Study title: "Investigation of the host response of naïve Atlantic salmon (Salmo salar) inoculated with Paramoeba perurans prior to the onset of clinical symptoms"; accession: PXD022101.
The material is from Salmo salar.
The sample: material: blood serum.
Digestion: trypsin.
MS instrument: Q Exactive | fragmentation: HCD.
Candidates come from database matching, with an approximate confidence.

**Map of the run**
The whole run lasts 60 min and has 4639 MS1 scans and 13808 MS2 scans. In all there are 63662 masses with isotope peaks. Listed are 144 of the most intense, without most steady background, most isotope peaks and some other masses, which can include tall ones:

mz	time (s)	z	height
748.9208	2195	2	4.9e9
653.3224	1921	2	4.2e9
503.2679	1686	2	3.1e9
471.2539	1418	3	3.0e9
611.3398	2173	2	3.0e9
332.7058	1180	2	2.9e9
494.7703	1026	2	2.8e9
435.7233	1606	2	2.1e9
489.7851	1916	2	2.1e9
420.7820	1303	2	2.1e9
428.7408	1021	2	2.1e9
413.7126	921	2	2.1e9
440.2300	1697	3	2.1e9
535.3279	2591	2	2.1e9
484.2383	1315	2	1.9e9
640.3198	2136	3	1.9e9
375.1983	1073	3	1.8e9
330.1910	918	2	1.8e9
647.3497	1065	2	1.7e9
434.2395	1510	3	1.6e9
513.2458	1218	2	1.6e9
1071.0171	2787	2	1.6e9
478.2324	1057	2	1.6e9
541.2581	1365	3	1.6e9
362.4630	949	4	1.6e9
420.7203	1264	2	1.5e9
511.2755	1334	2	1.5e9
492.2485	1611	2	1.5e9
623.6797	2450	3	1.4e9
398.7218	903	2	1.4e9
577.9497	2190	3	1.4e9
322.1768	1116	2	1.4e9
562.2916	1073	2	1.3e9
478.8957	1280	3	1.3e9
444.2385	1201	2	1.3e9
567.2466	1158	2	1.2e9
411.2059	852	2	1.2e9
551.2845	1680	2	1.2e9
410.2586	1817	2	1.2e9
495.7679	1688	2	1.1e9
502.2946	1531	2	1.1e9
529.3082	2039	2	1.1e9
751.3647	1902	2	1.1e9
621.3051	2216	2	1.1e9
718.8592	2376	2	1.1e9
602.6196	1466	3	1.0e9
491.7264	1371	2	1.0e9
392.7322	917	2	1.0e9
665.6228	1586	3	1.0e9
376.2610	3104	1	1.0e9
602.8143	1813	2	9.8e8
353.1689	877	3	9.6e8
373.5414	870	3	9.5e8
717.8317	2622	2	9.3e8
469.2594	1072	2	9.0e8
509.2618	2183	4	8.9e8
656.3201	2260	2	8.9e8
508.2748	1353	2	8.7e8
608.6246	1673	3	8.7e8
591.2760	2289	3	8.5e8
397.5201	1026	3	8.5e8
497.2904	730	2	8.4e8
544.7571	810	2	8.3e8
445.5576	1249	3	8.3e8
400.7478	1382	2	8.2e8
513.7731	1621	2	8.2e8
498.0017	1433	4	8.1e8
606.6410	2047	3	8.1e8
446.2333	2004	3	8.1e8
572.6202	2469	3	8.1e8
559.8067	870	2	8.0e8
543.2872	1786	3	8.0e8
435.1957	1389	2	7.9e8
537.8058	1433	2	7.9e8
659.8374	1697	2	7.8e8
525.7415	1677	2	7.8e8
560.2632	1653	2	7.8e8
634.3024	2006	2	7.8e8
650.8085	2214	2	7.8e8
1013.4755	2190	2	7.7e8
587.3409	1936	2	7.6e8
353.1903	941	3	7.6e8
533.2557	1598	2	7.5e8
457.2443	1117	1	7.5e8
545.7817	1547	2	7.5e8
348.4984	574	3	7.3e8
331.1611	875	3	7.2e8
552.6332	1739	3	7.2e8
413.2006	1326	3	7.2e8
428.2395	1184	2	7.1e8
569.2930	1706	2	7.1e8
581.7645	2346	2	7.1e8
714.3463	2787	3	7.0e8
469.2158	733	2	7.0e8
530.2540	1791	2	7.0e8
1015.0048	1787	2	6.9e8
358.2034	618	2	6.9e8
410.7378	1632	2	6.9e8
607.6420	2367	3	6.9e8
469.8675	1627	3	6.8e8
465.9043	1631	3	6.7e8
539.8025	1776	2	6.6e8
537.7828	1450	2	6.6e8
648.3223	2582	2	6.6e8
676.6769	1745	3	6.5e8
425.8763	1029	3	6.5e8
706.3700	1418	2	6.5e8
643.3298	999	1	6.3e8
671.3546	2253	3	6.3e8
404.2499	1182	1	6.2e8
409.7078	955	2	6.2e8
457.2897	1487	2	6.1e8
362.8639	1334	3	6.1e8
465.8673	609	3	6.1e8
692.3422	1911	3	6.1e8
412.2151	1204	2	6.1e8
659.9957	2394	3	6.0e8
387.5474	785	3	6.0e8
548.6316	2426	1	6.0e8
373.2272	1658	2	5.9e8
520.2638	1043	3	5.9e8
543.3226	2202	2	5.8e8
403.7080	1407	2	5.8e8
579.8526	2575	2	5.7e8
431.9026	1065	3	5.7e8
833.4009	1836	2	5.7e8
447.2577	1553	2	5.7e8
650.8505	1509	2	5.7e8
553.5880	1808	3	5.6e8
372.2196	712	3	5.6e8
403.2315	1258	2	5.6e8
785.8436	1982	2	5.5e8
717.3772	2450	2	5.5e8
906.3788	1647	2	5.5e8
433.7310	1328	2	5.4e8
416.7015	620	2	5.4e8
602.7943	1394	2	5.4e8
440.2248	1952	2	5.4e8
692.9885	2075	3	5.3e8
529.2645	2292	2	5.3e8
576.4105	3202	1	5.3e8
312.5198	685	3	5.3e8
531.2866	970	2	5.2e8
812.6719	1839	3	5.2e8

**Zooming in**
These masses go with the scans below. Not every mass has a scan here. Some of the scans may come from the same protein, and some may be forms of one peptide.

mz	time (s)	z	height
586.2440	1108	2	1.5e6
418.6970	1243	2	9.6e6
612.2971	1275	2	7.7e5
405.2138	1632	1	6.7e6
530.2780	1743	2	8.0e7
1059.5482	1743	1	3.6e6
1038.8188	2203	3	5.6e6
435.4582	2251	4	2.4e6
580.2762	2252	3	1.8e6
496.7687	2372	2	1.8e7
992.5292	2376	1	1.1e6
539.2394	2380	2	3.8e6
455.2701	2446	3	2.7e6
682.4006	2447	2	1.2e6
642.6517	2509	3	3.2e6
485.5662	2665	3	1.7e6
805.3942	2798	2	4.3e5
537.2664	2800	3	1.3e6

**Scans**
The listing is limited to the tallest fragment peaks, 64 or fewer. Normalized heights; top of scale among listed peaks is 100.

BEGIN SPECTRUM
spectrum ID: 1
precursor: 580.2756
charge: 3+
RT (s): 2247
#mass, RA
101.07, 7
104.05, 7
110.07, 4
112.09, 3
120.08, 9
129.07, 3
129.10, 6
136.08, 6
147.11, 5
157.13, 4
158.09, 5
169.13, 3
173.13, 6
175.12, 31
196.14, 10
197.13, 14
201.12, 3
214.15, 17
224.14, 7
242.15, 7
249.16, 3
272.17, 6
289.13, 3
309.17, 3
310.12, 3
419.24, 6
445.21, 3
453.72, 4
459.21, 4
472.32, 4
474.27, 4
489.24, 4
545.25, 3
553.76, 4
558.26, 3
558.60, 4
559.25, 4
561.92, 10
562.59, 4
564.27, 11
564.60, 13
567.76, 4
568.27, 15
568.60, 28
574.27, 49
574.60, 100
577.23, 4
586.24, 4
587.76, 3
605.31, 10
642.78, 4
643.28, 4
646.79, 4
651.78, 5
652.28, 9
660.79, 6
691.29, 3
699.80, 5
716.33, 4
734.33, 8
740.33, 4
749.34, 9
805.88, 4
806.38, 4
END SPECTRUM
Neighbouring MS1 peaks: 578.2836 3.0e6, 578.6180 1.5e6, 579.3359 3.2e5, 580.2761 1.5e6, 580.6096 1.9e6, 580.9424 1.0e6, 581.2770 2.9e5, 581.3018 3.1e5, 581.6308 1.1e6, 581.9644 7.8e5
Matches:
1. QLVNLPSGSAEGEIMR and a calcium ion in place of two protons (+37.947 Da), position not fixed by the fragments - 0.90
Marked peaks:
574.60 parent-NH3+++
574.27 parent-H2O+++
175.12 y1
214.15 a2
605.31 y5
749.34 y14++
101.07 a1
104.05 Imm-M
224.14 b2-H2O
242.15 b2
419.24 y3
699.80 y13++
158.09 y1-NH3
740.33 y14-H2O++
806.38 y15++ M+1
577.23 y11-H2O++
586.24 y11++
642.78 y12++
805.88 y15++
289.13 y2-NH3
691.29 y13-NH3++
112.09 Imm-R-NH3

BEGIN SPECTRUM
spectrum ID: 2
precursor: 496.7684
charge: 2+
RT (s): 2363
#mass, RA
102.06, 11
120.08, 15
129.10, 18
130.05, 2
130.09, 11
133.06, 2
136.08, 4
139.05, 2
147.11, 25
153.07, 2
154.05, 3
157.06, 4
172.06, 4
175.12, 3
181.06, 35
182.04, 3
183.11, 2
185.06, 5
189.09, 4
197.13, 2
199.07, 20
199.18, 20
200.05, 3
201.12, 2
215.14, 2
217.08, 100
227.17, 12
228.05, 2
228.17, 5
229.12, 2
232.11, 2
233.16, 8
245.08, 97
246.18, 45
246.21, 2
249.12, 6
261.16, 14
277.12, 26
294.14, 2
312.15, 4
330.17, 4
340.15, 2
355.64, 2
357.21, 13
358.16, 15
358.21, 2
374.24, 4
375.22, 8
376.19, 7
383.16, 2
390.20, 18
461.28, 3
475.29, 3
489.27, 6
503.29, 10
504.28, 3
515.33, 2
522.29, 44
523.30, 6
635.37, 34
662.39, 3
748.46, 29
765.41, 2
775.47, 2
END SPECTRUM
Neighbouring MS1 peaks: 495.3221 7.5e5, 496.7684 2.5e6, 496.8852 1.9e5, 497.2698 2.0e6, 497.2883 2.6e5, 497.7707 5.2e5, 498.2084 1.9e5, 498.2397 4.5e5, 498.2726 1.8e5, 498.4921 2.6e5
Matches:
1. DELIFEVK - 0.99
Marked peaks:
217.08 a2
245.08 b2
246.18 y2
522.29 y4
635.37 y5
748.46 y6
277.12 FE internal
147.11 y1
199.18 LI-CO internal
390.20 IFE internal
129.10 y1-H2O
120.08 Imm-F
358.16 b3
261.16 IF internal
357.21 y3-H2O
227.17 LI internal
130.09 y1-NH3
102.06 Imm-E
503.29 ELIF internal
233.16 IF-CO internal
375.22 y3
376.19 FEV internal
489.27 IFEV internal
249.12 FE-CO internal
228.17 y2-H2O
374.24 LIF internal
330.17 a3
504.28 y4-H2O
201.12 EV-CO internal
229.12 EV internal
340.15 b3-H2O

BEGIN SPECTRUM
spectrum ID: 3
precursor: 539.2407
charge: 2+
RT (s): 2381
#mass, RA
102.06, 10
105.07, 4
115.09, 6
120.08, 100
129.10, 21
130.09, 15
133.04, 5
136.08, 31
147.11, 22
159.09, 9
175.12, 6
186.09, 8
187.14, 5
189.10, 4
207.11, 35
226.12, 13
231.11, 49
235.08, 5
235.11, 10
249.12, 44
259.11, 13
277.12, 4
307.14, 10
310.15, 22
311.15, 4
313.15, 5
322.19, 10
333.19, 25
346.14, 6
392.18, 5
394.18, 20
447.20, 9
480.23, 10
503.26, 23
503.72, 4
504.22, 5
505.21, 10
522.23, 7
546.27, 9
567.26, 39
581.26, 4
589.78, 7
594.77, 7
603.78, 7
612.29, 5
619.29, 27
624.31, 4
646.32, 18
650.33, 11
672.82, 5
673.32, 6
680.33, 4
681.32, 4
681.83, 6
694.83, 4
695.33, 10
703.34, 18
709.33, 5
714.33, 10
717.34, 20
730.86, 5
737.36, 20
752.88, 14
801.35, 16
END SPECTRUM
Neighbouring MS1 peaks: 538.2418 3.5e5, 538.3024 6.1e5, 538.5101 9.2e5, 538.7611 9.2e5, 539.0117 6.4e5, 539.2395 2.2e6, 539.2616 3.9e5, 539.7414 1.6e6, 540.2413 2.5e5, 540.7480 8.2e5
Matches:
1. EFSFSM(ox)WK - 0.99
Marked peaks:
120.08 Imm-F
249.12 a2
567.26 y4
333.19 y2
503.26 y4-CH4SO
147.11 y1
129.10 y1-H2O
737.36 y6-CH4SO
801.35 y6
130.09 y1-NH3
259.11 b2-H2O
650.33 y5-CH4SO
102.06 a1
480.23 y3
714.33 y5
159.09 Imm-W
346.14 b3-H2O
392.18 y6-H2O++
277.12 b2

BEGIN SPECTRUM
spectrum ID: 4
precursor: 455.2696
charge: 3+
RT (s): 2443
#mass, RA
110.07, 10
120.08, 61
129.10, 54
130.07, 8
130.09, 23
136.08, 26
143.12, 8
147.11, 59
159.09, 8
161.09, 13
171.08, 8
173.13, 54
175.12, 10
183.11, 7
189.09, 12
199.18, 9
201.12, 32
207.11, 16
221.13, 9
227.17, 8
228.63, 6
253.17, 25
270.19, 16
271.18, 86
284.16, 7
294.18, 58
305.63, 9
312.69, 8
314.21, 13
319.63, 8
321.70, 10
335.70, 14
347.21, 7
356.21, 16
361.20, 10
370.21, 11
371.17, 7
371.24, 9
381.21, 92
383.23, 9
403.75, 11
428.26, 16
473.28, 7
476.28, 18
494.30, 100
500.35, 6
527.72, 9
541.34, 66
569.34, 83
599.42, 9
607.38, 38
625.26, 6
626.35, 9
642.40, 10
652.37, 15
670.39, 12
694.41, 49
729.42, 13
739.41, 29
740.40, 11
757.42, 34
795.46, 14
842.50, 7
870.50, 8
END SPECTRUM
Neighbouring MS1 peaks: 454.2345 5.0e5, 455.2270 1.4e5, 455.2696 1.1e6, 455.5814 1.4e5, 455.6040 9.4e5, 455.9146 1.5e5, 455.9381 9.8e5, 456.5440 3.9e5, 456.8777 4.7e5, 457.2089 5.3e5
Matches:
1. IREGITSILSFK - 0.99
Marked peaks:
494.30 y4
381.21 y3
569.34 b5
541.34 a5
120.08 Imm-F
147.11 y1
294.18 y2
173.13 SI-CO internal
129.10 y1-H2O
694.41 y6
607.38 y5
757.42 b7
201.12 SI internal
739.41 b7-H2O
253.17 b2-NH3
130.09 y1-NH3
476.28 y4-H2O
270.19 b2
652.37 b6-H2O
335.70 b6++
795.46 y7
161.09 TS-CO internal
314.21 SIL internal
729.42 a7
189.09 TS internal
670.39 b6
370.21 b7-H2O++
642.40 a6
199.18 IL-CO internal
371.24 a3
171.08 TS-H2O internal
870.50 b8
227.17 IL internal
183.11 SI-H2O internal
228.63 b4++

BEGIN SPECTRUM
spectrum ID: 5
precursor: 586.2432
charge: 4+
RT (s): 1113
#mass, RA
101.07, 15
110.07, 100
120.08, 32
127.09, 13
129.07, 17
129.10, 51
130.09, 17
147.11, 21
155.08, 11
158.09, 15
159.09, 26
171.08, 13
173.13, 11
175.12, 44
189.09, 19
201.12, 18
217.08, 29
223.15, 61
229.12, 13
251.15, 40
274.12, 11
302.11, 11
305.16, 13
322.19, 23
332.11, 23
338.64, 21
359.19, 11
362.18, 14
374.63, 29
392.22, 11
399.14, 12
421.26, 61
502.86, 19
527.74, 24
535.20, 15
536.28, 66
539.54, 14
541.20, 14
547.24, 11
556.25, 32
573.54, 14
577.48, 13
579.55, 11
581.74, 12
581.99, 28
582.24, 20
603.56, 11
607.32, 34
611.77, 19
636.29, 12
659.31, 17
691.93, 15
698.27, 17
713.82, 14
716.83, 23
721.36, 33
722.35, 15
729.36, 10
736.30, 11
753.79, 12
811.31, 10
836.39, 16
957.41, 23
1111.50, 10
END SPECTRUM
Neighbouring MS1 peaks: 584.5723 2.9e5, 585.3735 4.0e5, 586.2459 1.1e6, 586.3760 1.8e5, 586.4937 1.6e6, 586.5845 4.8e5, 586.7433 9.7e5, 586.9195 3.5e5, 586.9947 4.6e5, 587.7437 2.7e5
Matches:
1. HIEQSDQGC(cam)GGGGGKDNADVFR with a calcium ion in place of two protons (+37.947 Da); the site is not settled - 0.40
2. none of these - 0.60
Marked peaks:
110.07 Imm-H
536.28 y4
223.15 a2
421.26 y3
175.12 y1
251.15 b2
607.32 y5
721.36 y6
120.08 Imm-F
374.63 b6++
581.99 parent-NH3++++
322.19 y2
582.24 parent-NH3++++ M+1
502.86 b15+++
836.39 y7
101.07 Imm-Q
158.09 y1-NH3
541.20 b16+++
305.16 y2-NH3
753.79 b15++
581.74 parent-H2O++++
811.31 b16++

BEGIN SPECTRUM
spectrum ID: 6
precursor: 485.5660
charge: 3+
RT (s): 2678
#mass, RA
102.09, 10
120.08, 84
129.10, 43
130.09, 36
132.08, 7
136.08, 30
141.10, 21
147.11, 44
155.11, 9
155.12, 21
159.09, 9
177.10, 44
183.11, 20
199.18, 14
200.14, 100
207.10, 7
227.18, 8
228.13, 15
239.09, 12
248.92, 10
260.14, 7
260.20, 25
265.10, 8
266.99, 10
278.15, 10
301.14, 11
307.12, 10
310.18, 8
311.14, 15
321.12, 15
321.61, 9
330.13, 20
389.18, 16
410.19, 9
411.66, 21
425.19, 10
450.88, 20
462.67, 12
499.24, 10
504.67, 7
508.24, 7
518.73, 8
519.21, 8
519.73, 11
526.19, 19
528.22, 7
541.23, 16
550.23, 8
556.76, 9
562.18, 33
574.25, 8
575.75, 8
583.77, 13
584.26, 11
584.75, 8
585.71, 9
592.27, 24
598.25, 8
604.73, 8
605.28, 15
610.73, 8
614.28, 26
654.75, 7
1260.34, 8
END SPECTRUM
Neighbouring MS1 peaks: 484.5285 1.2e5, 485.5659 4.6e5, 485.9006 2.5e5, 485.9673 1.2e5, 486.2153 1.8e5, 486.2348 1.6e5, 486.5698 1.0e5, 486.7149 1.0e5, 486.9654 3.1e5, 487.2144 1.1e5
Matches:
1. NLPDSLTTWEIK + a calcium ion in place of two protons (+37.947 Da) (site open) - 0.40
2. none of these - 0.60
Marked peaks:
200.14 a2
147.11 y1
129.10 y1-H2O
130.09 y1-NH3
614.28 y10++
260.20 y2
389.18 TTW internal
605.28 y10-H2O++
228.13 b2
499.24 y8-H2O++
556.76 y9-H2O++
159.09 Imm-W
508.24 y8++

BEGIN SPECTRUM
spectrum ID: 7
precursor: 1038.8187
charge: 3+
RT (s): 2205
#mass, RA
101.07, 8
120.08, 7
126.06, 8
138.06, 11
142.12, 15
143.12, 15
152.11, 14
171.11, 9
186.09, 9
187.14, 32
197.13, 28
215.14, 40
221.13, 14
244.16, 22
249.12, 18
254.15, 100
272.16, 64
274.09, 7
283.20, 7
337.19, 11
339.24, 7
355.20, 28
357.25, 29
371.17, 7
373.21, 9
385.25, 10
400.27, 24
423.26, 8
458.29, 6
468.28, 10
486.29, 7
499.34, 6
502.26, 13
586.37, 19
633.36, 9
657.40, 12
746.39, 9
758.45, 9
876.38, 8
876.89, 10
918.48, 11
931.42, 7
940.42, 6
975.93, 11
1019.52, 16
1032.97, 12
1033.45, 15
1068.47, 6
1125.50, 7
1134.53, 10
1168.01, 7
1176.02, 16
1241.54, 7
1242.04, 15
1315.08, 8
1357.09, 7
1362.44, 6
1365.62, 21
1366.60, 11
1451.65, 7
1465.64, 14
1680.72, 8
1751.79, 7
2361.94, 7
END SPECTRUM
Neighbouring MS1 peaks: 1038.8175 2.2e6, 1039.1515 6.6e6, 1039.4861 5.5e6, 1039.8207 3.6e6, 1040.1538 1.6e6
Matches:
1. LTGLTFMTNANAQASQSEDDTC(cam)TASVRPK - 0.99
Marked peaks:
254.15 b3-H2O
272.16 b3
215.14 b2
187.14 a2
357.25 a4
197.13 b2-H2O
400.27 y3
244.16 y2
1365.62 y25++
586.37 y5
249.12 TF internal
1019.52 y9
1176.02 y22++
1242.04 y23++ M+1
143.12 GL-CO internal
1465.64 y13
221.13 TF-CO internal
657.40 y6
1032.97 y19++
918.48 y8
975.93 y18++
385.25 b4
468.28 b5-H2O
876.89 y16++ M+1
758.45 y7
186.09 NA internal
746.39 b7-H2O
633.36 b6
171.11 GL internal
1315.08 y24++
1680.72 y15
876.38 y16++
101.07 Imm-Q
371.17 NANA internal
1241.54 y23++
1357.09 y25-NH3++
120.08 Imm-F
1751.79 y16
1125.50 y21++
486.29 b5
931.42 y17-H2O++
499.34 y4
1068.47 y20++
458.29 a5
940.42 y17++

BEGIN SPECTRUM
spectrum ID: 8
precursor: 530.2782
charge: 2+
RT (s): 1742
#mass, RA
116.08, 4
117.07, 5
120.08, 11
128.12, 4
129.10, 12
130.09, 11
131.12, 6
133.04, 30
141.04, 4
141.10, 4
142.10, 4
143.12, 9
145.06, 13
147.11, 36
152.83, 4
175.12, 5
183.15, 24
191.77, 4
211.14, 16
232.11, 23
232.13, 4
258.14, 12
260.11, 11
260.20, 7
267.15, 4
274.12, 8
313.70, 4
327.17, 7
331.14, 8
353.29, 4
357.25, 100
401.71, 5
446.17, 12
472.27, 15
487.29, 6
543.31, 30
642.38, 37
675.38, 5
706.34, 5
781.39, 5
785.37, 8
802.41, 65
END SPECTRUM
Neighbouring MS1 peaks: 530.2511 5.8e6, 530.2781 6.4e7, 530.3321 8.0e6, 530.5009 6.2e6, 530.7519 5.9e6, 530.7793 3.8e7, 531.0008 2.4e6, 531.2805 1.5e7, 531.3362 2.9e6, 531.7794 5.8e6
Matches:
1. SGIC(cam)VADPIK - 0.99
Marked peaks:
357.25 y3
802.41 y7
642.38 y6
147.11 y1
543.31 y5
133.04 Imm-C(cam)
183.15 PI-CO internal
232.11 C(cam)V-CO internal
211.14 PI internal
472.27 y4
145.06 b2
258.14 b3
446.17 C(cam)VAD internal
129.10 y1-H2O
130.09 y1-NH3
260.11 C(cam)V internal
331.14 GIC(cam) internal
274.12 IC(cam) internal
260.20 y2
401.71 y7++
117.07 a2

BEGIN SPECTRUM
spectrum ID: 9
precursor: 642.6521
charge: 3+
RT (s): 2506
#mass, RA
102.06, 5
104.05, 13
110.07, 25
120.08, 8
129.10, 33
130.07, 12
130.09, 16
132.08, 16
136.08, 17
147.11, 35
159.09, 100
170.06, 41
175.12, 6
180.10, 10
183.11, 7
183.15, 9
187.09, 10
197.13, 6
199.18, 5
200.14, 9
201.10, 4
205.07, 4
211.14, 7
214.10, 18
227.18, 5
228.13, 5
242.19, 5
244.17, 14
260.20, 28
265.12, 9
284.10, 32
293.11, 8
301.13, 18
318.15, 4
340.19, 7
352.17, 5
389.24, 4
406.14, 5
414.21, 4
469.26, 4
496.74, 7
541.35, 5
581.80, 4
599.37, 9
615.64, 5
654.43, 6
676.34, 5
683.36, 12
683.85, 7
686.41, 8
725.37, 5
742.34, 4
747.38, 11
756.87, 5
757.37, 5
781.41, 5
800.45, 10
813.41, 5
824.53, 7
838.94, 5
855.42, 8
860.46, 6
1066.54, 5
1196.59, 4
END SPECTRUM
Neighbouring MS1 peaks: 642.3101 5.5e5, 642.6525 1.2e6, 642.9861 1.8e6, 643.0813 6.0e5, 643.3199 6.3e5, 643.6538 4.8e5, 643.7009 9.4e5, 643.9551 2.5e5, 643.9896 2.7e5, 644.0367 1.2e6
Matches:
1. WNIM(ox)GLEEHNSPLELK - 0.99
Marked peaks:
159.09 Imm-W
147.11 y1
129.10 y1-H2O
284.10 b2-NH3
260.20 y2
110.07 Imm-H
301.13 b2
130.09 y1-NH3
104.05 Imm-M
683.36 y12++
800.45 y7
183.15 PL-CO internal
599.37 y5
200.14 NI-CO internal
686.41 y6
340.19 PLE internal
211.14 PL internal
228.13 NI internal
781.41 y14-CH4SO++
102.06 Imm-E
242.19 y2-H2O
757.37 y13++ M+1
756.87 y13++
1066.54 y9
813.41 y14++
414.21 b3
318.15 IM(ox)G internal
205.07 M(ox)G internal
469.26 y8++
389.24 y3

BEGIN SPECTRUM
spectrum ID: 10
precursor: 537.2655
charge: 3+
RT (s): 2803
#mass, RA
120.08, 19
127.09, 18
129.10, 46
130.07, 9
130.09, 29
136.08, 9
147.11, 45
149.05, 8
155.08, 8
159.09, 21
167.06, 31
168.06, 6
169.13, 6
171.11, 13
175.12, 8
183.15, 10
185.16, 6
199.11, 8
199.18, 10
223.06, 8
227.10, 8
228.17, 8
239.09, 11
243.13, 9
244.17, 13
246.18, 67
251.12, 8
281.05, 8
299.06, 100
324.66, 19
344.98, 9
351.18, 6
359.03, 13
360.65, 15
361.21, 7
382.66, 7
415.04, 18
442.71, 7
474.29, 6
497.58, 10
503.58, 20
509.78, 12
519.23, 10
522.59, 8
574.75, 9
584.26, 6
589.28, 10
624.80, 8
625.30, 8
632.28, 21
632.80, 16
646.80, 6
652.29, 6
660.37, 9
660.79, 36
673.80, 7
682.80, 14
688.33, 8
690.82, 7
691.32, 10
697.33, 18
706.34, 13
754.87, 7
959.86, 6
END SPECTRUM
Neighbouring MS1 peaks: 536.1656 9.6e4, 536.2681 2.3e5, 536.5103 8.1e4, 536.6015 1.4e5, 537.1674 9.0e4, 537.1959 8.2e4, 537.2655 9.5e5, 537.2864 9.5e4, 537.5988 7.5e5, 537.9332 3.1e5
Matches:
1. TPELVADSVWIDVK and a calcium ion in place of two protons (+37.947 Da), position not fixed by the fragments - 0.90
Marked peaks:
246.18 y2
129.10 y1-H2O
147.11 y1
130.09 y1-NH3
159.09 Imm-W
503.58 y13+++
697.33 y12-H2O++
706.34 y12++
171.11 a2
660.37 y5
228.17 y2-H2O
199.11 b2
361.21 y3
754.87 y13++
474.29 y4

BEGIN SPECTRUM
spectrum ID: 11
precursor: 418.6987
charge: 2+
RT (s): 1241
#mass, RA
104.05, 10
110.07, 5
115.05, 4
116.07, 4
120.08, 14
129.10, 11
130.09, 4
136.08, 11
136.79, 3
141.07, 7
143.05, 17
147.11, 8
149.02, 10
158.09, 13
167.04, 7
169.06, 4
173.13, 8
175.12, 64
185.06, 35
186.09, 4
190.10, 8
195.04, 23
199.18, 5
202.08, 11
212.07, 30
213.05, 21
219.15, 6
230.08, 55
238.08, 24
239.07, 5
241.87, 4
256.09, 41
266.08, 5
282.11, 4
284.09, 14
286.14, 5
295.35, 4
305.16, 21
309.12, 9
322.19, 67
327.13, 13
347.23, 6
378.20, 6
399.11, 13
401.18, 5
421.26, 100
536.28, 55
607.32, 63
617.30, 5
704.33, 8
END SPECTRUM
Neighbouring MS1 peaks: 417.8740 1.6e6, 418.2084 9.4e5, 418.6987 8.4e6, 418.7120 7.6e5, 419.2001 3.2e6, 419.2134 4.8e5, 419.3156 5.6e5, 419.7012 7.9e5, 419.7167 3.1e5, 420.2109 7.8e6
Matches:
1. DNADVFR - 0.99
Marked peaks:
421.26 y3
322.19 y2
175.12 y1
607.32 y5
230.08 b2
536.28 y4
212.07 b2-H2O
305.16 y2-NH3
213.05 b2-NH3
120.08 Imm-F
284.09 b3-NH3
399.11 b4-NH3
158.09 y1-NH3
202.08 a2
704.33 y6-NH3
286.14 ADV internal
186.09 NA internal

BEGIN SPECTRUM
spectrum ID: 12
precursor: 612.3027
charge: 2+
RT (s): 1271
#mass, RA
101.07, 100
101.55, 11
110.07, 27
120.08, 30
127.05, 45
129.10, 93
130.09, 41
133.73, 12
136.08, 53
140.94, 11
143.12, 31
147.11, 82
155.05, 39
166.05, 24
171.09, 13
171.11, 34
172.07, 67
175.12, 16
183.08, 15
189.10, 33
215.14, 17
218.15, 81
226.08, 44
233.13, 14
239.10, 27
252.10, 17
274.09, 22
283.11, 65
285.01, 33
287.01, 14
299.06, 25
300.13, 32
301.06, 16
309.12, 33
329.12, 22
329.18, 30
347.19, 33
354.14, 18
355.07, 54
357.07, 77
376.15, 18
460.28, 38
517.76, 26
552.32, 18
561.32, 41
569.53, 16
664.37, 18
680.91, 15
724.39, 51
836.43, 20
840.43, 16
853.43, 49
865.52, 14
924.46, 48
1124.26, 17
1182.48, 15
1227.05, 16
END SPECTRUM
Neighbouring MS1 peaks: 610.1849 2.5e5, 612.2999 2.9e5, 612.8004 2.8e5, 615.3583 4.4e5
Matches:
1. GNQAEYTLEAK - 0.90
Marked peaks:
101.07 Imm-Q
129.10 y1-H2O
147.11 y1
218.15 y2
172.07 b2
283.11 b3-NH3
136.08 Imm-Y
724.39 y6
853.43 y7
924.46 y8
130.09 y1-NH3
561.32 y5
155.05 b2-NH3
460.28 y4
347.19 y3
300.13 b3
329.18 y3-H2O
517.76 y9-H2O++
354.14 b4-NH3
215.14 TL internal

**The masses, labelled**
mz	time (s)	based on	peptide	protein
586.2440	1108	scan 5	HIEQSDQGC(cam)GGGGGKDNADVFR with a calcium ion in place of two protons (+37.947 Da) (unlocalised) (only a guess)	Complement C5 isoform X1 (A0A1S3PRG9), if the peptide is right
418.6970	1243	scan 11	DNADVFR	Complement C5 isoform X1 (A0A1S3PRG9)
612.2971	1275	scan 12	GNQAEYTLEAK	Complement C5 isoform X1 (A0A1S3PRG9)
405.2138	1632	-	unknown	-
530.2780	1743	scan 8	SGIC(cam)VADPIK	Complement C5 isoform X1 (A0A1S3PRG9)
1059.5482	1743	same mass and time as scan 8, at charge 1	SGIC(cam)VADPIK	Complement C5 isoform X1 (A0A1S3PRG9)
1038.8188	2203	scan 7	LTGLTFMTNANAQASQSEDDTC(cam)TASVRPK	Complement C5 isoform X1 (A0A1S3PRG9)
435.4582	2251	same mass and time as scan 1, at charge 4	QLVNLPSGSAEGEIMR, carrying a calcium ion in place of two protons (+37.947 Da) at an undetermined site	Complement C5 isoform X1 (A0A1S3PRG9)
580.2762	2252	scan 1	QLVNLPSGSAEGEIMR and a calcium ion in place of two protons (+37.947 Da), position not fixed by the fragments	Complement C5 isoform X1 (A0A1S3PRG9)
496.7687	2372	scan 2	DELIFEVK	Complement C5 isoform X1 (A0A1S3PRG9)
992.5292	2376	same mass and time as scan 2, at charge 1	DELIFEVK	Complement C5 isoform X1 (A0A1S3PRG9)
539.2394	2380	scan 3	EFSFSM(ox)WK	Complement C5 isoform X1 (A0A1S3PRG9)
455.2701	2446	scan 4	IREGITSILSFK	Complement C5 isoform X1 (A0A1S3PRG9)
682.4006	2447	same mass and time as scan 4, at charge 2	IREGITSILSFK	Complement C5 isoform X1 (A0A1S3PRG9)
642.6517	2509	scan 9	WNIM(ox)GLEEHNSPLELK	Complement C5 isoform X1 (A0A1S3PRG9)
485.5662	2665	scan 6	NLPDSLTTWEIK with a calcium ion in place of two protons (+37.947 Da) (unlocalised) (only a guess)	Complement C5 isoform X1 (A0A1S3PRG9), if the peptide is right
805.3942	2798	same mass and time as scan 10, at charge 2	TPELVADSVWIDVK + a calcium ion in place of two protons (+37.947 Da) (site open)	Complement C5 isoform X1 (A0A1S3PRG9)
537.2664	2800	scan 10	TPELVADSVWIDVK plus a calcium ion in place of two protons (+37.947 Da), site not determined	Complement C5 isoform X1 (A0A1S3PRG9)

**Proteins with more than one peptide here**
- Scans 1, 2, 3, 4, 7, 8, 9, 10, 11 and 12: 10 peptides of Complement C5 isoform X1 (c5, A0A1S3PRG9). These scans cover residues 449-459, 555-568, 590-597, 645-680, 819-828, 1014-1029, 1046-1061, 1064-1075 and 1079-1086 of its 1692 residues. Scans 5 and 6 may belong here too.